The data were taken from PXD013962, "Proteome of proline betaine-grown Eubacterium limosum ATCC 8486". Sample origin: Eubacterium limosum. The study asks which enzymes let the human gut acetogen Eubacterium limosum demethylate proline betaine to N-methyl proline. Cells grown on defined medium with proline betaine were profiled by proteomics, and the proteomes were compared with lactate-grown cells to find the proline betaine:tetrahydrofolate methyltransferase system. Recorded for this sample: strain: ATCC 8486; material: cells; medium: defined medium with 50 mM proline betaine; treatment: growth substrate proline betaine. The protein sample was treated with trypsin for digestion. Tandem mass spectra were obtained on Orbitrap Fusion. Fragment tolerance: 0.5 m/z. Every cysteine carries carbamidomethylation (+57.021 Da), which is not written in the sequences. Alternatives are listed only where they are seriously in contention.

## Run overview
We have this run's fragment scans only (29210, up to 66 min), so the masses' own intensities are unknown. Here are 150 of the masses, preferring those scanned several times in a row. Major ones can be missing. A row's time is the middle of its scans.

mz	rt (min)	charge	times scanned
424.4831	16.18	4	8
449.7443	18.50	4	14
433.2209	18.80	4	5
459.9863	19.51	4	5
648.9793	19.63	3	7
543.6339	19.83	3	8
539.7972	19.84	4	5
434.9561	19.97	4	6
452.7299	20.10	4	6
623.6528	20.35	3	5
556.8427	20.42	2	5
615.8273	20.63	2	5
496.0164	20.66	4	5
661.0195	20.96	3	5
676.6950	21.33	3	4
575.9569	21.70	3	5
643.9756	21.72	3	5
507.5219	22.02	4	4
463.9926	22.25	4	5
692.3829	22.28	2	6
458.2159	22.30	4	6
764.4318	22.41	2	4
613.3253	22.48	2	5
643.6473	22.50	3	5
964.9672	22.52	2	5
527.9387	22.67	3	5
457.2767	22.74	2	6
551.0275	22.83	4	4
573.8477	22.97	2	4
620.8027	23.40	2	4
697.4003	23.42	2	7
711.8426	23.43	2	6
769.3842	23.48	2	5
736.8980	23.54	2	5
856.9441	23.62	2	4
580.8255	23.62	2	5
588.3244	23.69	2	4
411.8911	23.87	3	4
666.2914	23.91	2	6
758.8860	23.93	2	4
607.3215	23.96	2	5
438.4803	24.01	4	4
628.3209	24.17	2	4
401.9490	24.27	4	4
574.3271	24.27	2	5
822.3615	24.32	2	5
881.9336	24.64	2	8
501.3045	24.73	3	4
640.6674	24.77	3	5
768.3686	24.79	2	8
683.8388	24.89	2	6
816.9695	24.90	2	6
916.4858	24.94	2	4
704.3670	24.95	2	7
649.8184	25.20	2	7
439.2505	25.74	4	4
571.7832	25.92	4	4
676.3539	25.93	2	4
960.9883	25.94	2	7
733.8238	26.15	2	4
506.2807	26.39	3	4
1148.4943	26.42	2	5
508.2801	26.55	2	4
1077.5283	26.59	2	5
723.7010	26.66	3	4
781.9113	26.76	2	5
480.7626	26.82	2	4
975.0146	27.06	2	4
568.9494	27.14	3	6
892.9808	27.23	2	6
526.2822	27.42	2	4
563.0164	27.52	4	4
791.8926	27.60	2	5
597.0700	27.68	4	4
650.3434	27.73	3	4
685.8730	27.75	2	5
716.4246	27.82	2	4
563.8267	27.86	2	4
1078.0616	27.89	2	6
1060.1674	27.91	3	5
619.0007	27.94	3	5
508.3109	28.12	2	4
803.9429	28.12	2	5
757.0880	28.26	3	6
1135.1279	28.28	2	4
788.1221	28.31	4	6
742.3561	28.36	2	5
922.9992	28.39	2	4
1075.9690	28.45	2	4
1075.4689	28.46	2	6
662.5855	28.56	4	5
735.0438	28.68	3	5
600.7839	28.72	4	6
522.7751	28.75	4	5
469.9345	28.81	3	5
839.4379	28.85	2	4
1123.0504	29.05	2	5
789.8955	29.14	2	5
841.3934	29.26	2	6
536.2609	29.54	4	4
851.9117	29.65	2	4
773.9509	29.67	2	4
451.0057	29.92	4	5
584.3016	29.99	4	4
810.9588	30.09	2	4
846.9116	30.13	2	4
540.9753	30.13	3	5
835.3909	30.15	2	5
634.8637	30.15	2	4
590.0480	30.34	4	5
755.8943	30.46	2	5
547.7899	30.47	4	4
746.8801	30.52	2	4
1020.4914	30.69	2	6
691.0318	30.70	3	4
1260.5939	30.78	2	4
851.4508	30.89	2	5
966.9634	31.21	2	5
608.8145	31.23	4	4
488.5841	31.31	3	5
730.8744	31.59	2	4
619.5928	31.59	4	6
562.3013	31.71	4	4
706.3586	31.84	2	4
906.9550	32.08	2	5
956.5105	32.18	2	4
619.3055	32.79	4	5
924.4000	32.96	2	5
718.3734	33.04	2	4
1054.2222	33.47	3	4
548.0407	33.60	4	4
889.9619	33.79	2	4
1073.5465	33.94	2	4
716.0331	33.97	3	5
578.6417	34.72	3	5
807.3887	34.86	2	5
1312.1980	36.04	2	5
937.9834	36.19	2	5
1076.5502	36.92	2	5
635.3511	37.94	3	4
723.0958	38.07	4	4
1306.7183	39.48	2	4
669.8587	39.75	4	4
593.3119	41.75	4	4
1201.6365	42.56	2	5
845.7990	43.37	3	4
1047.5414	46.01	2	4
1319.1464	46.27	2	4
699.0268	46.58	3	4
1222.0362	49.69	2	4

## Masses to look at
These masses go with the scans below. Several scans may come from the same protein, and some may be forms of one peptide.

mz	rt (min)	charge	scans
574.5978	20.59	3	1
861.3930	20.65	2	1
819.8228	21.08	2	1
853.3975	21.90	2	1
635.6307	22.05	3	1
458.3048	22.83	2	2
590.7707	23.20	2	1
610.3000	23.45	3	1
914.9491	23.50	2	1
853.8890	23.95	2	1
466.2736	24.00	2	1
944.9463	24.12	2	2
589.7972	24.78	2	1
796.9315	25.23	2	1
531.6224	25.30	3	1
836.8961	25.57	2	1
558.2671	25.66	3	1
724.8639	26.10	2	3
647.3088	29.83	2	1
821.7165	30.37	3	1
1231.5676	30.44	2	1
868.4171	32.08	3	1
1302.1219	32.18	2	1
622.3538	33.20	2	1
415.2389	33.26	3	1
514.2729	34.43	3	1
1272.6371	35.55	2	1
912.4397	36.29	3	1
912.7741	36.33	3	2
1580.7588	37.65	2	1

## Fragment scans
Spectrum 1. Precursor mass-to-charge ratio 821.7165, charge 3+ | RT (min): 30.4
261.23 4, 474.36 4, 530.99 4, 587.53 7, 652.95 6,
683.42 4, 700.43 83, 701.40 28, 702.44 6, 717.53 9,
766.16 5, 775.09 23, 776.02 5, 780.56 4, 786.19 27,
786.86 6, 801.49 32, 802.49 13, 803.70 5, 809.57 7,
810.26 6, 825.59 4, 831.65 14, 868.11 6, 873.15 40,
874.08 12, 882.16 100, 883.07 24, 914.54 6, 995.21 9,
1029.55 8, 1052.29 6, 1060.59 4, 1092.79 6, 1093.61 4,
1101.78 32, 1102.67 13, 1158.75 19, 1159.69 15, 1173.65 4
Potential peptides:
1. LCYSHAGAAEIMEDLTPENVNK selected as M+1	secure, 99%
Peak identities:
882.16 → b_16^2
700.43 → y_6
873.15 → b_16-H2O^2
801.49 → y_7
1101.78 → b_20^2
701.40 → y_6 M+1
775.09 → b_14^2
1158.75 → y_10 or b_21^2
831.65 → b_15^2
802.49 → y_7 M+1
717.53 → b_13^2
995.21 → b_18^2
1029.55 → y_9
587.53 → b_11^2
652.95 → b_12^2
1052.29 → b_19^2
914.54 → y_8
1092.79 → b_20-H2O^2
1060.59 → b_10
530.99 → b_10^2
261.23 → y_2
1173.65 → b_11
474.36 → y_4
683.42 → y_6-NH3

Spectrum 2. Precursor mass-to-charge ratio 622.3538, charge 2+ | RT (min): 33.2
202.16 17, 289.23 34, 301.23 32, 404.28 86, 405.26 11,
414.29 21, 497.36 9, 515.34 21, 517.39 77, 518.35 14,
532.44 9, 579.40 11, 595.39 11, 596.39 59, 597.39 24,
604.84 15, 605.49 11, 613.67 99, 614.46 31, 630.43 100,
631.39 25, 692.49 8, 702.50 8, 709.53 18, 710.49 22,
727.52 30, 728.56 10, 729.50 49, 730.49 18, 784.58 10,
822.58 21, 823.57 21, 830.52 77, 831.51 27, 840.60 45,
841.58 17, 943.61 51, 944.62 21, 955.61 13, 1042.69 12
Potential peptides:
1. SNVLTVILDNR	secure, 99%
Peak identities:
630.43 → y_5
613.67 → parent-H2O^2
404.28 → y_3
830.52 → y_7
517.39 → y_4
596.39 → b_6-H2O
943.61 → y_8
729.50 → y_6
840.60 → b_8
289.23 → y_2
301.23 → b_3
727.52 → b_7
831.51 → y_7 M+1
631.39 → y_5 M+1
710.49 → b_7-NH3
944.62 → y_8 M+1
515.34 → b_5
414.29 → b_4
823.57 → b_8-NH3
822.58 → b_8-H2O
709.53 → b_7-H2O
730.49 → y_6 M+1
202.16 → b_2
841.58 → b_8 M+1
518.35 → y_4 M+1
955.61 → b_9
1042.69 → y_9
405.26 → y_3 M+1
728.56 → b_7 M+1
497.36 → b_5-H2O

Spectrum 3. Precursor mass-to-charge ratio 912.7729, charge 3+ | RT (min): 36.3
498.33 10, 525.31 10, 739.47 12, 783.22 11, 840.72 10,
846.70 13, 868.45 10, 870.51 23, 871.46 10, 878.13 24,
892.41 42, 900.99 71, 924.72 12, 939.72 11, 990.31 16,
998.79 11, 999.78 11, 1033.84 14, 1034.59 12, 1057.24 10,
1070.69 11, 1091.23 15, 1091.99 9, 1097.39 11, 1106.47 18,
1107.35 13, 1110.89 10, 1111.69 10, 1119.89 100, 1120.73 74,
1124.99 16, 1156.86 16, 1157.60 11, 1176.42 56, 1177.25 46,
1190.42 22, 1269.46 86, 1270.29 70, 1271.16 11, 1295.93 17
Potential peptides:
1. VVSVIGDSTFFHSGMTSLMDVTYNK selected as M+1	secure, 98%
Peak identities:
1119.89 → y_20^2
1269.46 → y_23^2
1176.42 → y_21^2
870.51 → y_7
1106.47 → b_21^2
990.31 → y_17^2 or b_19-H2O^2
1156.86 → b_22^2
1091.23 → y_19^2
1033.84 → y_18^2
846.70 → y_23^3
739.47 → y_6 or b_8-H2O
924.72 → b_18-H2O^2
1070.69 → y_9
939.72 → y_16^2
525.31 → y_4
498.33 → b_5
871.46 → y_7 M+1

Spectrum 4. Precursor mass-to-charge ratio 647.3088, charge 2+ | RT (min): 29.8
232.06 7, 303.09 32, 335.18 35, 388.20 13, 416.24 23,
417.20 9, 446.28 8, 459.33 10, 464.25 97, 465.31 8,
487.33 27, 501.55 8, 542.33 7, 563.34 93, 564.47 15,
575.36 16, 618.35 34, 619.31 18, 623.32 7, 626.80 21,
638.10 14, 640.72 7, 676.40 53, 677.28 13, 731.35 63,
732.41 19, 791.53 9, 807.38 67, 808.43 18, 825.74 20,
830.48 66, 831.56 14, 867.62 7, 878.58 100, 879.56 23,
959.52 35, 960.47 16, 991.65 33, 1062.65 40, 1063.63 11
Potential peptides:
1. ACAIAMLVECR	secure, 99%
Peak identities:
878.58 → y_7
464.25 → y_3
563.34 → y_4
807.38 → y_6
830.48 → b_8
731.35 → b_7
676.40 → y_5
1062.65 → y_9
335.18 → y_2
959.52 → b_9
618.35 → b_6
991.65 → y_8
303.09 → b_3
487.33 → b_5
416.24 → b_4
879.56 → y_7 M+1
732.41 → b_7 M+1
808.43 → y_6 M+1
619.31 → b_6 M+1
960.47 → b_9 M+1
564.47 → y_4 M+1
831.56 → b_8 M+1
388.20 → a_4
677.28 → y_5 M+1
1063.63 → y_9 M+1
459.33 → a_5
417.20 → b_4 M+1
446.28 → y_3-H2O
465.31 → y_3 M+1
232.06 → b_2

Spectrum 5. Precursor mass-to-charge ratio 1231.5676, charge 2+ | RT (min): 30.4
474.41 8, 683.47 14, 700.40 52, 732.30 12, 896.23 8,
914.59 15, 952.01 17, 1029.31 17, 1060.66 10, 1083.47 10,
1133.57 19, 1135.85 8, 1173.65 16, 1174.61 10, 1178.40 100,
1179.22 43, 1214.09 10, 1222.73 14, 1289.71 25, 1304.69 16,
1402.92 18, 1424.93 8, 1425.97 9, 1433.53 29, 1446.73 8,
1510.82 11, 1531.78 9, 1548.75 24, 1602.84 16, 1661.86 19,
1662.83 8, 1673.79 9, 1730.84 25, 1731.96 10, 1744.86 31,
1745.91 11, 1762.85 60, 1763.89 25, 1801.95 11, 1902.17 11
Potential peptides:
1. LCYSHAGAAEIMEDLTPENVNK	secure, 99%
Peak identities:
1762.85 → b_16
700.40 → y_6
1744.86 → b_16-H2O
1289.71 → y_11
1730.84 → y_16
1763.89 → b_16 M+1
1548.75 → b_14
1661.86 → b_15
1402.92 → y_12
1173.65 → b_11
1304.69 → b_12
1602.84 → y_14
914.59 → y_8
1222.73 → parent-H2O^2
683.47 → y_6-NH3
732.30 → b_6
1801.95 → y_17
1745.91 → b_16-H2O M+1
1060.66 → b_10
1174.61 → b_11 M+1
1731.96 → y_16 M+1
1673.79 → y_15
1531.78 → y_13
1662.83 → b_15 M+1
474.41 → y_4

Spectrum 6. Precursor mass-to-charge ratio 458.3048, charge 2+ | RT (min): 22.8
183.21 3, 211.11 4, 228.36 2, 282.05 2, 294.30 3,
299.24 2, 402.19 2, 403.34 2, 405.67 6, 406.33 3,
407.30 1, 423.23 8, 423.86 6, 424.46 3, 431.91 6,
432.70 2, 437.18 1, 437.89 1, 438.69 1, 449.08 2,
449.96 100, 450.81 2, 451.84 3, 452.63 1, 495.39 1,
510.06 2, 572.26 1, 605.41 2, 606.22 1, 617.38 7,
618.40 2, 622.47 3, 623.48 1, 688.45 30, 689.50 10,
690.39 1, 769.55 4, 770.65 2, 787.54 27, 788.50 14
Potential peptides:
1. KVAPILFK	secure, 99%
Peak identities:
688.45 → y_6
787.54 → y_7
788.50 → y_7 M+1
689.50 → y_6 M+1
617.38 → y_5
769.55 → b_7
211.11 → b_2-NH3
294.30 → y_2
622.47 → b_6
618.40 → y_5 M+1
299.24 → b_3
623.48 → b_6 M+1

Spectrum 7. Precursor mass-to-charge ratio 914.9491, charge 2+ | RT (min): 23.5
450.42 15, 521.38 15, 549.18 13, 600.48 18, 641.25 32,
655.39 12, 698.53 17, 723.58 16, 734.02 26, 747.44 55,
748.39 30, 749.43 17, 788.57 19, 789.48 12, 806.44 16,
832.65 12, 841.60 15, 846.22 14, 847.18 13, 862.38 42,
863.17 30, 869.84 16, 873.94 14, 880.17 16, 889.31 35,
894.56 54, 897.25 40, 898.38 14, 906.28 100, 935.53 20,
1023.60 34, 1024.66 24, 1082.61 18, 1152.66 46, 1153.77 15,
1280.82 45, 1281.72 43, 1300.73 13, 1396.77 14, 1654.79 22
Potential peptides:
1. FSQADKEEFPEAFKR	secure, 99%
Peak identities:
906.28 → parent-H2O^2
747.44 → y_6
894.56 → y_7
1152.66 → y_9
1280.82 → y_10
1281.72 → y_10 M+1
1023.60 → y_8
641.25 → y_10^2
748.39 → y_6 M+1
734.02 → y_12^2
1024.66 → y_8 M+1
1654.79 → b_14
935.53 → b_8
1082.61 → b_9
698.53 → y_11^2
806.44 → b_7
1153.77 → y_9 M+1
521.38 → y_4
841.60 → y_14^2
450.42 → y_3
549.18 → b_5
832.65 → y_14-H2O^2

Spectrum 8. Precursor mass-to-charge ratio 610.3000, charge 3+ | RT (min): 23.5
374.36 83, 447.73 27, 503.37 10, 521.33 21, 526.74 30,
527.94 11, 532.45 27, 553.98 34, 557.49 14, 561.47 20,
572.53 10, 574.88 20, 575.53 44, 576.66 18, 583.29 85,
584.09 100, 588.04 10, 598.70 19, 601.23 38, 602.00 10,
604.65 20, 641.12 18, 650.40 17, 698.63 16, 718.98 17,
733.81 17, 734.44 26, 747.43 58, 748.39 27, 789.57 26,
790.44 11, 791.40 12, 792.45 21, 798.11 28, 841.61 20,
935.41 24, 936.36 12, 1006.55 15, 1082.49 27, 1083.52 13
Same neutral mass as scan 7, in a different charge state and at about the same time. The peaks in common include that scan's b_8, b_9, y_4, y_6, y_10^2, y_11^2, y_12^2 and y_14^2.
Potential peptides:
1. FSQADKEEFPEAFKR	secure, 99%
Peak identities:
374.36 → y_6^2
747.43 → y_6
798.11 → y_13^2
447.73 → y_7^2
1082.49 → b_9
748.39 → y_6 M+1
935.41 → b_8
521.33 → y_4
604.65 → parent-H2O^3
841.61 → y_14^2
561.47 → y_14^3
641.12 → y_10^2
650.40 → y_5
733.81 → y_12^2
698.63 → y_11^2
1083.52 → b_9 M+1
936.36 → b_8 M+1
503.37 → y_4-H2O or y_8-H2O^2

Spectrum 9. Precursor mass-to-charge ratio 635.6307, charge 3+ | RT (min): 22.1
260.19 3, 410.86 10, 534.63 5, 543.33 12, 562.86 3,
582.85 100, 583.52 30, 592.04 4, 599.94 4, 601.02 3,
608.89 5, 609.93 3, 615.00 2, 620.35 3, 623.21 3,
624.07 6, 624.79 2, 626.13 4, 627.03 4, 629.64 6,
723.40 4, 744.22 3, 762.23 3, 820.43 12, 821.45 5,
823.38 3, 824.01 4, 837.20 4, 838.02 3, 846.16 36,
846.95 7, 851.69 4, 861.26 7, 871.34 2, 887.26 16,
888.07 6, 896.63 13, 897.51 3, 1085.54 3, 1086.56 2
Potential peptides:
1. ITGM(+15.99)TGHQENPGSGFDLK	probable, 90%
Peak identities:
582.85 → b_11-H2O^2
846.16 → y_16^2
887.26 → y_17-H2O^2
896.63 → y_17^2
543.33 → b_10^2
820.43 → y_8
410.86 → y_8^2
821.45 → y_8 M+1
723.40 → y_7
620.35 → b_12^2
1085.54 → b_10
260.19 → y_2
823.38 → b_16^2
1086.56 → b_10 M+1

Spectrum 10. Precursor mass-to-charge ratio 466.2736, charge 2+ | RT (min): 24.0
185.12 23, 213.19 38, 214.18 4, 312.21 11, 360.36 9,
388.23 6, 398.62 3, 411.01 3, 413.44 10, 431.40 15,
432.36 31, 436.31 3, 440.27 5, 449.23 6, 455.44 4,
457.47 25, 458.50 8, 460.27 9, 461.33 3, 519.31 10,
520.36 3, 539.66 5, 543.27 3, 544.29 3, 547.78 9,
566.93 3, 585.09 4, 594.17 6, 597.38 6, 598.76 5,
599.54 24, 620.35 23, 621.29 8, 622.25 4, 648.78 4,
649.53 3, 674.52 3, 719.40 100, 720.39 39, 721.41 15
Potential peptides:
1. IVVTMNVR	secure, 99%
Peak identities:
719.40 → y_6
720.39 → y_6 M+1
213.19 → b_2
457.47 → parent-H2O^2
620.35 → y_5
185.12 → a_2
312.21 → b_3
413.44 → b_4
519.31 → y_4
360.36 → y_6^2
621.29 → y_5 M+1
388.23 → y_3
544.29 → b_5
520.36 → y_4 M+1

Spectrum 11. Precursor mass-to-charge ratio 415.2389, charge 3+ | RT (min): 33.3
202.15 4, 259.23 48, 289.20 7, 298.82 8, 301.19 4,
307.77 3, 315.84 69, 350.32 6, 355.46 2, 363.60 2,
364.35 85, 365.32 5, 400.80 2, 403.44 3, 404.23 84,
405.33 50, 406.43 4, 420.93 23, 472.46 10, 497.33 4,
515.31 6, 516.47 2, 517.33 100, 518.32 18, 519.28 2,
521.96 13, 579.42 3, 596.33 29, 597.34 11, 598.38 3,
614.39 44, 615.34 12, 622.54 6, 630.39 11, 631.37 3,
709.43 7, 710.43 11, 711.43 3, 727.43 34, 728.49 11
The same neutral mass as scan 2, in a different charge state and at about the same time. The peaks in common include that scan's b_2, b_3, b_5, b_7, y_2, y_3, y_4 and y_5.
Potential peptides:
1. SNVLTVILDNR	secure, 99%
Peak identities:
517.33 → y_4
364.35 → b_7^2
404.23 → y_3
315.84 → y_5^2
259.23 → y_4^2
614.39 → b_6
727.43 → b_7
596.33 → b_6-H2O
420.93 → b_8^2
518.32 → y_4 M+1
521.96 → y_9^2
615.34 → b_6 M+1
630.39 → y_5
597.34 → b_6-H2O M+1
728.49 → b_7 M+1
710.43 → b_7-NH3
472.46 → y_8^2
298.82 → b_6-H2O^2
709.43 → b_7-H2O
289.20 → y_2
515.31 → b_5
497.33 → b_5-H2O
202.15 → b_2
301.19 → b_3
631.37 → y_5 M+1
516.47 → b_5 M+1

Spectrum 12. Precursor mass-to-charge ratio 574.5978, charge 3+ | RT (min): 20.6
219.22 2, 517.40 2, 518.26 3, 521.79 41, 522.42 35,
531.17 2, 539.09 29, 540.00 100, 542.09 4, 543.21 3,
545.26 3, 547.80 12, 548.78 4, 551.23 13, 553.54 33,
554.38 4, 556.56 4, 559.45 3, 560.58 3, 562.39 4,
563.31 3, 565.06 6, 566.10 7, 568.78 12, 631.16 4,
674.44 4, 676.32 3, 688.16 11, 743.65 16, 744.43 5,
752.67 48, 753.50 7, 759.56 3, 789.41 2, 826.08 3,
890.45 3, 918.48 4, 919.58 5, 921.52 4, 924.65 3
Potential peptides:
1. AM(+15.99)ENAQHSYDVIAEK	secure, 99%
Peak identities:
752.67 → y_13^2
522.42 → y_9-H2O^2
743.65 → y_13-H2O^2
551.23 → y_14^3
568.78 → parent-H2O^3
688.16 → y_12^2 or b_12^2
674.44 → y_6
559.45 → y_5
826.08 → y_14^2
924.65 → y_8
219.22 → b_2
531.17 → y_9^2

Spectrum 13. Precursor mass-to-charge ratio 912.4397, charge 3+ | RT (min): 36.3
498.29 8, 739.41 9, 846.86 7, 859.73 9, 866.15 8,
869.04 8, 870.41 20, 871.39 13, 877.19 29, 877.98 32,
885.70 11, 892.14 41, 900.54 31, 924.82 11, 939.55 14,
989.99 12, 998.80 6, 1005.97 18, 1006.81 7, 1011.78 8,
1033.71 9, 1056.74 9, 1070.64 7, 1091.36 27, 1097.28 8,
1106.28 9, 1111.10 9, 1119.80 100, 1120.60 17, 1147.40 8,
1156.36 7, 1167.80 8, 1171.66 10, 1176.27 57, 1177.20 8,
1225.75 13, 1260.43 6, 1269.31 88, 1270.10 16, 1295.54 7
Potential peptides:
1. VVSVIGDSTFFHSGMTSLMDVTYNK	secure, 99%
Peak identities:
1119.80 → y_20^2
1269.31 → y_23^2
1176.27 → y_21^2
877.19 → b_17^2
1091.36 → y_19^2
870.41 → y_7
939.55 → y_16^2
1225.75 → y_22^2
871.39 → y_7 M+1
989.99 → y_17^2 or b_19-H2O^2
1171.66 → y_10
1033.71 → y_18^2
739.41 → y_6
1056.74 → b_20^2
1106.28 → b_21^2
498.29 → b_5
866.15 → y_15^2
1097.28 → b_21-H2O^2
1295.54 → b_24^2
1070.64 → y_9

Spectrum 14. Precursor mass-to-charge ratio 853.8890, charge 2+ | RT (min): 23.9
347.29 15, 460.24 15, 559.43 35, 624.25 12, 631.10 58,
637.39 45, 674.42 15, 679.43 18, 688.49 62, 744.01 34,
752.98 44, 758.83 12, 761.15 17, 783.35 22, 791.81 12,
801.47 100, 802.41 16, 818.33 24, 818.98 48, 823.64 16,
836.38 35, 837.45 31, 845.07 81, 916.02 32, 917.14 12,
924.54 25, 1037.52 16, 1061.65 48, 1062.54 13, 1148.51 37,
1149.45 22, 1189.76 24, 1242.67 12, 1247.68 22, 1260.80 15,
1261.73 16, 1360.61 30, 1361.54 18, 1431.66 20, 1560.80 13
Relative to scan 12, this peptide measures about 15.01 Da lighter. Shared peaks include that scan's y_5, y_6, y_8 and y_13^2. Shifted by that mass, divided by the ion's charge: scan 12's y_14^2 to 818.33.
Potential peptides:
1. AMEN(+0.98)AQHSYDVIAEK	secure, 98%
Peak identities:
845.07 → parent-H2O^2
688.49 → y_12^2
631.10 → y_11^2
1061.65 → y_9
752.98 → y_13^2
1148.51 → b_10
559.43 → y_5
1360.61 → b_12
924.54 → y_8
818.33 → y_14^2
1189.76 → y_10
1247.68 → b_11
783.35 → b_7
1149.45 → b_10 M+1
1431.66 → b_13
679.43 → y_12-H2O^2
1361.54 → b_12 M+1
1260.80 → y_11
460.24 → y_4
674.42 → y_6
347.29 → y_3
1560.80 → b_14
1062.54 → y_9 M+1
624.25 → b_11^2
1242.67 → y_11-H2O

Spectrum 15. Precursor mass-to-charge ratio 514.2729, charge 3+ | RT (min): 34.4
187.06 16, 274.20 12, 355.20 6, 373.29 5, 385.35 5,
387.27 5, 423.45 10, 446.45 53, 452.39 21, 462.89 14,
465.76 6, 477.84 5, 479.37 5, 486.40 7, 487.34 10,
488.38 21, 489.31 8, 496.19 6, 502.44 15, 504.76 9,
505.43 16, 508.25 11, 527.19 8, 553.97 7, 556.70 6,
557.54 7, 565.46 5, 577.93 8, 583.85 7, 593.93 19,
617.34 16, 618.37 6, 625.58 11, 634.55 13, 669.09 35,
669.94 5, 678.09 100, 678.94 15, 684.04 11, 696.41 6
Potential peptides:
1. GEPAPIMDIETIVR	secure, 99%
Peak identities:
678.09 → y_12^2
669.09 → y_12-H2O^2
488.38 → y_4
593.93 → y_10^2
187.06 → b_2
617.34 → y_5
462.89 → b_9^2
634.55 → b_12^2
274.20 → y_2
508.25 → parent-H2O^3
684.04 → b_13^2
423.45 → y_7^2
489.31 → y_4 M+1
577.93 → b_11^2
527.19 → b_10^2
355.20 → b_4
696.41 → b_7
618.37 → y_5 M+1
387.27 → y_3

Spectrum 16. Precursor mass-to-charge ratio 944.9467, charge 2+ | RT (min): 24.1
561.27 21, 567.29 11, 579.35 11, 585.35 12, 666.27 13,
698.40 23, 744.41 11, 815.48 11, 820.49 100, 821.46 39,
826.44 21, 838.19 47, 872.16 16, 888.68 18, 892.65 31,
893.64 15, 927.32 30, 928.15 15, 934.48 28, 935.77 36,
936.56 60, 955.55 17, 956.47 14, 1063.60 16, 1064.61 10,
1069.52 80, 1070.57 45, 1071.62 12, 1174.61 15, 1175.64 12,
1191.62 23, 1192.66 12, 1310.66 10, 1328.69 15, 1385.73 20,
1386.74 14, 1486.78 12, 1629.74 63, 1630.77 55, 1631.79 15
Against scan 9, the neutral mass is about 15.99 Da lighter. The peaks in common include scan 9's y_8. Moved by the same mass, divided by the ion's charge: that scan's b_10 to 1069.52, b_16^2 to 815.48, y_16^2 to 838.19, y_17^2 to 888.68.
Potential peptides:
1. ITGMTGHQENPGSGFDLK	secure, 99%
Peak identities:
820.49 → y_8
1069.52 → b_10
1629.74 → b_16
1630.77 → b_16 M+1
838.19 → y_16^2
1070.57 → b_10 M+1
821.46 → y_8 M+1
935.77 → parent-H2O^2
934.48 → y_9
1191.62 → y_11
698.40 → b_7
561.27 → b_6
826.44 → b_8
1385.73 → y_13
888.68 → y_17^2
955.55 → b_9
872.16 → b_17^2
1063.60 → y_10
1174.61 → y_11-NH3
1328.69 → y_12
1386.74 → y_13 M+1
666.27 → y_6
1175.64 → y_11-NH3 M+1
1486.78 → y_14
1192.66 → y_11 M+1
579.35 → y_5
815.48 → b_16^2
1310.66 → b_13
1064.61 → y_10 M+1

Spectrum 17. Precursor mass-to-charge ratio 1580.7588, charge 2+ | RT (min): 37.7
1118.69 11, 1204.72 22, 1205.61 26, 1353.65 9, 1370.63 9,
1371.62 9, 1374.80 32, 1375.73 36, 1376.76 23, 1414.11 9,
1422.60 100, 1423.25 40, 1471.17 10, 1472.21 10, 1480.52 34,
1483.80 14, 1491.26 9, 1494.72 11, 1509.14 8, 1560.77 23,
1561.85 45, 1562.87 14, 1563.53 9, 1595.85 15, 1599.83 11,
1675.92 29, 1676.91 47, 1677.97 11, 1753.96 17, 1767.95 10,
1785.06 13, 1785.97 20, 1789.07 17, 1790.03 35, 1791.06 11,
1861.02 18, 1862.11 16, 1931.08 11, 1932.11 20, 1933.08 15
Potential peptides:
1. TVDPNNLEETDAALDWGLSN(+0.98)DEASVIITR selected as M+1	probable, 90%
Peak identities:
1422.60 → y_26^2
1676.91 → y_15
1561.85 → y_14
1375.73 → y_13
1790.03 → y_16
1480.52 → y_27^2
1205.61 → y_11
1376.76 → y_13 M+1
1932.11 → y_18
1861.02 → y_17
1862.11 → y_17 M+1
1933.08 → y_18 M+1
1562.87 → y_14 M+1
1483.80 → b_14
1791.06 → y_16 M+1
1118.69 → y_10
1677.97 → y_15 M+1
1767.95 → b_16-NH3
1370.63 → b_13
1353.65 → b_13-NH3
1371.62 → b_13 M+1

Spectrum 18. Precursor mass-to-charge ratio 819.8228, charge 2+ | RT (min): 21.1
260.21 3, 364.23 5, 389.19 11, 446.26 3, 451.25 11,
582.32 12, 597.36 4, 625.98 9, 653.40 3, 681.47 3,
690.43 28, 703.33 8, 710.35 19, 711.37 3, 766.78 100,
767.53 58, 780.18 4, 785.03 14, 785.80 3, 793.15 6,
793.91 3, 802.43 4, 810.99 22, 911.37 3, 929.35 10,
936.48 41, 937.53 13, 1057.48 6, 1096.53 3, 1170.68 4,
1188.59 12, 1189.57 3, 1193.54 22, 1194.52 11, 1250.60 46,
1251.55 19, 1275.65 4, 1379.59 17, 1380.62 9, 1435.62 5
Potential peptides:
1. CVEGPCPEGAMSCGK	secure, 99%
Peak identities:
1250.60 → y_12
936.48 → y_9
690.43 → y_13^2
810.99 → parent-H2O^2
1193.54 → y_11
710.35 → y_7
1251.55 → y_12 M+1
1379.59 → y_13
937.53 → y_9 M+1
582.32 → y_5
1188.59 → b_11
1194.52 → y_11 M+1
389.19 → b_3
451.25 → y_4
929.35 → b_8
625.98 → y_12^2
1380.62 → y_13 M+1
703.33 → b_6
1057.48 → b_10
1435.62 → b_13
364.23 → y_3
597.36 → y_11^2
1275.65 → b_12
681.47 → y_13-H2O^2
711.37 → y_7 M+1
446.26 → b_4
1189.57 → b_11 M+1
1096.53 → y_10
911.37 → b_8-H2O
260.21 → b_2
653.40 → y_6

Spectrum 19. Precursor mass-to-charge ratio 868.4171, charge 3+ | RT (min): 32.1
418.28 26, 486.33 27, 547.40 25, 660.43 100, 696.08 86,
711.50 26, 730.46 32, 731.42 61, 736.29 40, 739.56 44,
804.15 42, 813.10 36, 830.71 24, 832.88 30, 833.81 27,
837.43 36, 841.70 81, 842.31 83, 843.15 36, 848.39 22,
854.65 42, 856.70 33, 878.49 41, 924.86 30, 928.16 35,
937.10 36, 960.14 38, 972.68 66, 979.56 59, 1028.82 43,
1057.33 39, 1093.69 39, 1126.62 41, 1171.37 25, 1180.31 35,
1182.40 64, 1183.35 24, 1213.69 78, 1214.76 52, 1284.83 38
Potential peptides:
1. LMDMGHASPIEHASFTFAIEGVSR	secure, 99%
Peak identities:
660.43 → y_6
696.08 → b_13^2
1213.69 → y_11
972.68 → b_18^2
731.42 → y_7
979.56 → y_9
1214.76 → y_11 M+1
739.56 → b_14^2
1028.82 → y_19^2 or b_19^2
878.49 → y_8
1126.62 → y_10
1057.33 → y_20^2
1093.69 → b_20^2
960.14 → y_18^2
1284.83 → y_12
813.10 → b_15^2
937.10 → b_17^2
1180.31 → y_22^2
832.88 → y_15^2
924.86 → y_17^2
711.50 → y_13^2
418.28 → y_4
547.40 → y_5
1171.37 → y_22-H2O^2 or b_22^2
830.71 → y_23^3

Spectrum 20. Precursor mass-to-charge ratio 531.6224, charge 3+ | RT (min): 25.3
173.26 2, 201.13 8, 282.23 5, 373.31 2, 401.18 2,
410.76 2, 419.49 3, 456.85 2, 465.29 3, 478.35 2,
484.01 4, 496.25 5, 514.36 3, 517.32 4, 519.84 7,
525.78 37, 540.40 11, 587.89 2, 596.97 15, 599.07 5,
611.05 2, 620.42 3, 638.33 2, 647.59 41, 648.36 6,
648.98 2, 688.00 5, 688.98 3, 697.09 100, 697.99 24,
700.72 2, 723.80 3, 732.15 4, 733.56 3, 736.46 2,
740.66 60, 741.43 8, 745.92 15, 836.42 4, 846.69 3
Potential peptides:
1. LSVTLIEHTPEPEK	secure, 99%
Peak identities:
697.09 → y_12^2
740.66 → y_13^2
647.59 → y_11^2
525.78 → parent-H2O^3
596.97 → y_10^2
540.40 → y_9^2
201.13 → b_2
496.25 → b_5-H2O
282.23 → b_3-H2O
514.36 → b_5
419.49 → y_7^2
723.80 → b_13^2
611.05 → b_11^2
173.26 → a_2
401.18 → b_4

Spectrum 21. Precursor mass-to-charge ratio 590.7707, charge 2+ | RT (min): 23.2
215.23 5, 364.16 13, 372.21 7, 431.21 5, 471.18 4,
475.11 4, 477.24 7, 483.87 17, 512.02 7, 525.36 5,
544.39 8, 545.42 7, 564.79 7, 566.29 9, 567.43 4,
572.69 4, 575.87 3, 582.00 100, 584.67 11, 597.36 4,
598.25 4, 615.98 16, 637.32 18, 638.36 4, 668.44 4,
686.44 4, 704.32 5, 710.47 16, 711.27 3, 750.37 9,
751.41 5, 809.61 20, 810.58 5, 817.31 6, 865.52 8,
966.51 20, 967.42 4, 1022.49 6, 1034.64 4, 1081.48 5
Potential peptides:
1. VDTDLCIGCK	secure, 99%
Peak identities:
582.00 → parent-H2O^2
966.51 → y_8
637.32 → y_5
483.87 → y_8^2
364.16 → y_3
750.37 → y_6
865.52 → y_7
544.39 → b_5
477.24 → y_4
817.31 → b_7
704.32 → b_6
751.41 → y_6 M+1
431.21 → b_4
215.23 → b_2
1081.48 → y_9
638.36 → y_5 M+1
967.42 → y_8 M+1
686.44 → b_6-H2O

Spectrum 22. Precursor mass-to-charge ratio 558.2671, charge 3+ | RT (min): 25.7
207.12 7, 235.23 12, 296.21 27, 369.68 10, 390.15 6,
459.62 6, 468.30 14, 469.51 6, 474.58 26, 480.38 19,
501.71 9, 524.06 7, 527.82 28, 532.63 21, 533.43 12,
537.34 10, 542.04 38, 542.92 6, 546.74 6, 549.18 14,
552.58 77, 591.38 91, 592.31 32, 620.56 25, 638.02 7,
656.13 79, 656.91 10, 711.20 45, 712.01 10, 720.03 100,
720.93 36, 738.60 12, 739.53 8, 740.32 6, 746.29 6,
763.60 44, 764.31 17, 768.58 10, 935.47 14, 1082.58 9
Relative to scan 8, this peptide measures about 156.10 Da lighter. The peaks in common include that scan's b_8 and b_9. Shifted by that mass, divided by the ion's charge: scan 8's y_6 to 591.38 (y_5 here), y_6^2 to 296.21 (y_5^2 here), y_11^2 to 620.56 (y_10^2 here), y_12^2 to 656.13 (y_11^2 here), y_13^2 to 720.03 (y_12^2 here).
Potential peptides:
1. FSQADKEEFPEAFK	secure, 99%
Peak identities:
720.03 → y_12^2
591.38 → y_5
656.13 → y_11^2
552.58 → parent-H2O^3
763.60 → y_13^2
542.04 → b_9^2
592.31 → y_5 M+1
296.21 → y_5^2
620.56 → y_10^2
480.38 → y_12^3
764.31 → b_13^2
468.30 → b_8^2
549.18 → b_5
935.47 → b_8
738.60 → y_6
235.23 → b_2
369.68 → y_6^2 or y_9-H2O^3
1082.58 → b_9
207.12 → a_2

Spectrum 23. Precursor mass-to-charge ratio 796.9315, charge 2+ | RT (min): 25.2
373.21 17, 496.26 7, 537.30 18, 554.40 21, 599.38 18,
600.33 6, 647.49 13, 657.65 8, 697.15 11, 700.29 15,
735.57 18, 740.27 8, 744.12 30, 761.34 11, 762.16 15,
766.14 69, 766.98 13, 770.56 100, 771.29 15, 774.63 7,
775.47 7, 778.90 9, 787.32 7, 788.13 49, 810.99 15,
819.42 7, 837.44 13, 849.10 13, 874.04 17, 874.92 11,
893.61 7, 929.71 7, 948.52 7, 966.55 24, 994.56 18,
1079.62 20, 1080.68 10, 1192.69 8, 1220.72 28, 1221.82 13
Potential peptides:
1. LSVTLIEHTPEPEK	secure, 99%
Peak identities:
788.13 → parent-H2O^2
1220.72 → b_11
966.55 → y_8
1079.62 → y_9
599.38 → y_5
994.56 → b_9
373.21 → y_3
700.29 → y_6
1221.82 → b_11 M+1
647.49 → y_11^2
837.44 → y_7
697.15 → y_12^2
1080.68 → y_9 M+1
1192.69 → y_10
496.26 → b_5-H2O
948.52 → y_8-H2O
893.61 → b_8
819.42 → y_7-H2O
600.33 → y_5 M+1

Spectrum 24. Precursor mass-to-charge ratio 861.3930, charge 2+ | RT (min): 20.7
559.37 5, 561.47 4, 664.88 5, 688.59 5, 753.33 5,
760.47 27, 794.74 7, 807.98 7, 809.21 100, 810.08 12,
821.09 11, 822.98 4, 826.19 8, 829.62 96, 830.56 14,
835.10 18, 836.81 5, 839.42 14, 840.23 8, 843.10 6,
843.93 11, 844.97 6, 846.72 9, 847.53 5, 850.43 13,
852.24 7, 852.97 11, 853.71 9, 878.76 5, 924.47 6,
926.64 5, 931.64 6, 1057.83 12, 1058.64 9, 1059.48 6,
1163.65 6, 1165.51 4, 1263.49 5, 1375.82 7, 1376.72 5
The same neutral mass as scan 12, at another charge and at about the same time. The peaks in common include scan 12's y_5, y_8 and y_14^2.
Potential peptides:
1. AM(+15.99)ENAQHSYDVIAEK	favoured, 80%
2. AMENAQH(+15.99)SYDVIAEK	outside chance, 10%
The site of the modification is ambiguous.
Peak identities, taking the likeliest candidate:
826.19 → y_14^2
1375.82 → b_12
1163.65 → b_10
924.47 → y_8
1376.72 → b_12 M+1
559.37 → y_5

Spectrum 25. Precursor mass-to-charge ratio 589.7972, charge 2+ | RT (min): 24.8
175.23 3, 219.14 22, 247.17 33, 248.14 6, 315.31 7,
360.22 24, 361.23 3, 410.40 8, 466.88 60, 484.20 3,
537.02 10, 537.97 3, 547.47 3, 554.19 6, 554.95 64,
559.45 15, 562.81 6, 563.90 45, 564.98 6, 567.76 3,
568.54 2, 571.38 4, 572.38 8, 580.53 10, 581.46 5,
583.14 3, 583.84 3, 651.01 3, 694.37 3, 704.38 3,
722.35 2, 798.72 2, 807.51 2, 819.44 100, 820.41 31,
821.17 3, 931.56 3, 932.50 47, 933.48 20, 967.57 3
Potential peptides:
1. FVLPNACETK	secure, 99%
Peak identities:
819.44 → y_7
466.88 → y_8^2
932.50 → y_8
247.17 → b_2
820.41 → y_7 M+1
360.22 → b_3
219.14 → a_2
933.48 → y_8 M+1
580.53 → parent-H2O^2
410.40 → y_7^2
248.14 → y_2
571.38 → b_5
361.23 → b_3 M+1
704.38 → y_6-H2O
931.56 → b_8
722.35 → y_6

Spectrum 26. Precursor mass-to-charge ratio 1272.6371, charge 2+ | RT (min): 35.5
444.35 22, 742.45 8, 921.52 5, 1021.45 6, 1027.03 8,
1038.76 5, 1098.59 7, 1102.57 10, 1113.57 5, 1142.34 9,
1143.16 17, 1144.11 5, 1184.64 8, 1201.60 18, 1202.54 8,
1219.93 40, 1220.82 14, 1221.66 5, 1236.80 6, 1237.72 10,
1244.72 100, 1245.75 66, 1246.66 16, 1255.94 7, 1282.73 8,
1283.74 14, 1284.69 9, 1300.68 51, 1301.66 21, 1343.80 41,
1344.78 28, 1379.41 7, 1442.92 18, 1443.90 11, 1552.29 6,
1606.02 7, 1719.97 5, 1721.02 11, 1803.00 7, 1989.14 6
Potential peptides:
1. YVTEGQFNYVVPYEIANIPEAK	probable, 90%
Peak identities:
1244.72 → y_11
1245.75 → y_11 M+1
1300.68 → b_11
1343.80 → y_12
1344.78 → y_12 M+1
444.35 → y_4
1301.66 → b_11 M+1
1201.60 → b_10
1442.92 → y_13
1283.74 → b_11-NH3
1443.90 → y_13 M+1
1102.57 → b_9
1284.69 → b_11-NH3 M+1
1282.73 → b_11-H2O
1202.54 → b_10 M+1
1184.64 → b_10-NH3
742.45 → y_7
1803.00 → b_15
1606.02 → y_14
1719.97 → y_15
921.52 → b_8-H2O

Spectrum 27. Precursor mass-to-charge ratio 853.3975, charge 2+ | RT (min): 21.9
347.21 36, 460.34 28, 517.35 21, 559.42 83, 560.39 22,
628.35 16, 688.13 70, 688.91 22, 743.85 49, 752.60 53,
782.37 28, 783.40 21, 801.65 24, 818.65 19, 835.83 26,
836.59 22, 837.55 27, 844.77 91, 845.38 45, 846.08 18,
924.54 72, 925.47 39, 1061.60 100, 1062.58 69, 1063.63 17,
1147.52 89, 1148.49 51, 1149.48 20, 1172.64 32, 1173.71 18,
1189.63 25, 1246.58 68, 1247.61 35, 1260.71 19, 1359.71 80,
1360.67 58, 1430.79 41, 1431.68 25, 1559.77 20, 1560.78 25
Against scan 14, this peptide measures about 0.98 Da lighter. The peaks in common include that scan's y_4, y_5, y_8, y_9, y_10, y_11, y_12^2 and y_13^2.
Potential peptides:
1. AMENAQHSYDVIAEK	secure, 99%
Peak identities:
1061.60 → y_9
844.77 → parent-H2O^2
1147.52 → b_10
559.42 → y_5
1359.71 → b_12
924.54 → y_8
688.13 → y_12^2
1062.58 → y_9 M+1
1246.58 → b_11
1360.67 → b_12 M+1
752.60 → y_13^2
1148.49 → b_10 M+1
1430.79 → b_13
925.47 → y_8 M+1
347.21 → y_3
1247.61 → b_11 M+1
1172.64 → y_10-NH3
460.34 → y_4
782.37 → b_7
837.55 → y_7
1431.68 → b_13 M+1
1189.63 → y_10
560.39 → y_5 M+1
517.35 → b_5
1559.77 → b_14
1260.71 → y_11
1173.71 → y_10-NH3 M+1
628.35 → b_6-NH3

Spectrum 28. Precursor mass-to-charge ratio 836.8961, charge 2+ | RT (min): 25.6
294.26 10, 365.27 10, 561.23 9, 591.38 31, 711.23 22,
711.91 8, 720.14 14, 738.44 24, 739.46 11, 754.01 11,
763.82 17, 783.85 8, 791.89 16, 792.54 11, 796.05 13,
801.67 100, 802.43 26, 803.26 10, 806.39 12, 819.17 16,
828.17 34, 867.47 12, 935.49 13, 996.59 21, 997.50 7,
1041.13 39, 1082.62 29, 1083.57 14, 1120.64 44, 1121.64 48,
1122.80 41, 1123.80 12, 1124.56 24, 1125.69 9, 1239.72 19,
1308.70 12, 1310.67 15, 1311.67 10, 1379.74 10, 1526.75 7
Same neutral mass as scan 22, in a different charge state and at about the same time. Shared peaks include scan 22's b_8, b_9, y_5, y_6 and y_12^2.
Potential peptides:
1. FSQADKEEFPEAFK	secure, 99%
Peak identities:
828.17 → parent-H2O^2
591.38 → y_5
1082.62 → b_9
1124.56 → y_9
738.44 → y_6
996.59 → y_8
1239.72 → y_10
763.82 → b_13^2 or y_13^2
1310.67 → y_11
720.14 → y_12^2
1083.57 → b_9 M+1
935.49 → b_8
867.47 → y_7
1308.70 → b_11
806.39 → b_7
739.46 → y_6 M+1
1379.74 → b_12
1311.67 → y_11 M+1
294.26 → y_2
365.27 → y_3
1125.69 → y_9 M+1
997.50 → y_8 M+1
1526.75 → b_13

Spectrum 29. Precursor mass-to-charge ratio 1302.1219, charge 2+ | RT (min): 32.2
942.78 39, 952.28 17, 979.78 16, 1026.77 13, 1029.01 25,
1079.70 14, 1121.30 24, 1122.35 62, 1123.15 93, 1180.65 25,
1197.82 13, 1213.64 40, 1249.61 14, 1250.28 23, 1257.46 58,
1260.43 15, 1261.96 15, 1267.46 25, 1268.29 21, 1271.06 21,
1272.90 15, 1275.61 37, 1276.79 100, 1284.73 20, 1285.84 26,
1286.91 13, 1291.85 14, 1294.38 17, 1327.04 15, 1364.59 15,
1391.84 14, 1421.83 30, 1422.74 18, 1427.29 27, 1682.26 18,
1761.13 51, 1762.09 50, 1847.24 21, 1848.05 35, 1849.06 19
Potential peptides:
1. LMDMGHASPIEHASFTFAIEGVSR	probable, 90%
Peak identities:
1122.35 → b_21^2 or y_21^2
1761.13 → y_16
1762.09 → y_16 M+1
1213.64 → y_11
1848.05 → y_17
1421.83 → y_13
1284.73 → y_12
1849.06 → y_17 M+1
1422.74 → y_13 M+1

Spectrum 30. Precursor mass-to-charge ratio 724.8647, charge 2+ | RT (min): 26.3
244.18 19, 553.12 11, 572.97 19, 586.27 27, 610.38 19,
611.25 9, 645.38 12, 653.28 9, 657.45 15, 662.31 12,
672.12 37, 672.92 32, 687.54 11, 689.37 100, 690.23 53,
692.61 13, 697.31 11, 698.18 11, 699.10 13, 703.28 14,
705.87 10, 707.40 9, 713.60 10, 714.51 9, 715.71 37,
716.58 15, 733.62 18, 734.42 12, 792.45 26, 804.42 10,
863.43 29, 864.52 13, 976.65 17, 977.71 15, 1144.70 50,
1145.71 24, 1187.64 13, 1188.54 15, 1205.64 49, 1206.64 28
Potential peptides:
1. SGCPALAFNSTVPK	secure, 99%
Peak identities:
1144.70 → y_11
1205.64 → b_12
715.71 → parent-H2O^2
863.43 → y_8
1206.64 → b_12 M+1
586.27 → b_6
792.45 → y_7
1145.71 → y_11 M+1
244.18 → y_2
572.97 → y_11^2
976.65 → y_9
657.45 → b_7
1188.54 → b_12-NH3
864.52 → y_8 M+1
1187.64 → b_12-H2O
645.38 → y_6
804.42 → b_8

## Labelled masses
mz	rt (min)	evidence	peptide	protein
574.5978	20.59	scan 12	AM(+15.99)ENAQHSYDVIAEK	thyX
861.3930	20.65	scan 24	AM(+15.99)ENAQHSYDVIAEK (site uncertain)	thyX
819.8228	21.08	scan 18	CVEGPCPEGAMSCGK	thyX
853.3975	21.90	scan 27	AMENAQHSYDVIAEK	thyX
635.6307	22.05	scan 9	ITGM(+15.99)TGHQENPGSGFDLK	Indolepyruvate oxidoreductase subunit IorA (A0AAC9W4A9)
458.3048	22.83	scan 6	KVAPILFK	thyX
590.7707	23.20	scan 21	VDTDLCIGCK	Indolepyruvate oxidoreductase subunit IorA (A0AAC9W4A9)
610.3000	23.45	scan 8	FSQADKEEFPEAFKR	Indolepyruvate oxidoreductase subunit IorA (A0AAC9W4A9)
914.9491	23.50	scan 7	FSQADKEEFPEAFKR	Indolepyruvate oxidoreductase subunit IorA (A0AAC9W4A9)
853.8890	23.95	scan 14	AMEN(+0.98)AQHSYDVIAEK	thyX
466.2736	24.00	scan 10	IVVTMNVR	thyX
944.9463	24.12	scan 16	ITGMTGHQENPGSGFDLK	Indolepyruvate oxidoreductase subunit IorA (A0AAC9W4A9)
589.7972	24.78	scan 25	FVLPNACETK	thyX
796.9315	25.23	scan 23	LSVTLIEHTPEPEK	thyX
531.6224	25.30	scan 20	LSVTLIEHTPEPEK	thyX
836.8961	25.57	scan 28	FSQADKEEFPEAFK	Indolepyruvate oxidoreductase subunit IorA (A0AAC9W4A9)
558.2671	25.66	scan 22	FSQADKEEFPEAFK	Indolepyruvate oxidoreductase subunit IorA (A0AAC9W4A9)
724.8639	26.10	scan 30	SGCPALAFNSTVPK	Indolepyruvate oxidoreductase subunit IorA (A0AAC9W4A9)
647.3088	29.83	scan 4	ACAIAMLVECR	thyX
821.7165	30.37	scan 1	LCYSHAGAAEIMEDLTPENVNK selected as M+1	thyX
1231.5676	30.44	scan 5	LCYSHAGAAEIMEDLTPENVNK	thyX
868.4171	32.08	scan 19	LMDMGHASPIEHASFTFAIEGVSR	thyX
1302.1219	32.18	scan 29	LMDMGHASPIEHASFTFAIEGVSR	thyX
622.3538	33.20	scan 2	SNVLTVILDNR	Indolepyruvate oxidoreductase subunit IorA (A0AAC9W4A9)
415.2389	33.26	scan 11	SNVLTVILDNR	Indolepyruvate oxidoreductase subunit IorA (A0AAC9W4A9)
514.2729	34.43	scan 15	GEPAPIMDIETIVR	Indolepyruvate oxidoreductase subunit IorA (A0AAC9W4A9)
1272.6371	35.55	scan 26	YVTEGQFNYVVPYEIANIPEAK	thyX
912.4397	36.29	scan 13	VVSVIGDSTFFHSGMTSLMDVTYNK	Indolepyruvate oxidoreductase subunit IorA (A0AAC9W4A9)
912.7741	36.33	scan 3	VVSVIGDSTFFHSGMTSLMDVTYNK selected as M+1	Indolepyruvate oxidoreductase subunit IorA (A0AAC9W4A9)
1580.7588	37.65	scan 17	TVDPNNLEETDAALDWGLSN(+0.98)DEASVIITR selected as M+1	Indolepyruvate oxidoreductase subunit IorA (A0AAC9W4A9)

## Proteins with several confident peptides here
- Scans 1, 4, 5, 6, 10, 12, 14, 18, 19, 20, 23, 24, 25, 26, 27 and 29: 10 peptides of Flavin-dependent thymidylate synthase (thyX, A0AAC9W3D8). These scans cover residues 5-18, 26-47, 52-75, 96-117, 123-137, 170-187, 207-225 and 231-245 of its 256 residues.
- Scans 2, 3, 7, 8, 9, 11, 13, 15, 16, 17, 21, 22, 28 and 30: 9 peptides of Indolepyruvate oxidoreductase subunit IorA (B2M23_17045, A0AAC9W4A9). These scans cover residues 407-474, 483-511, 519-533, 537-546 and 551-564 of its 594 residues.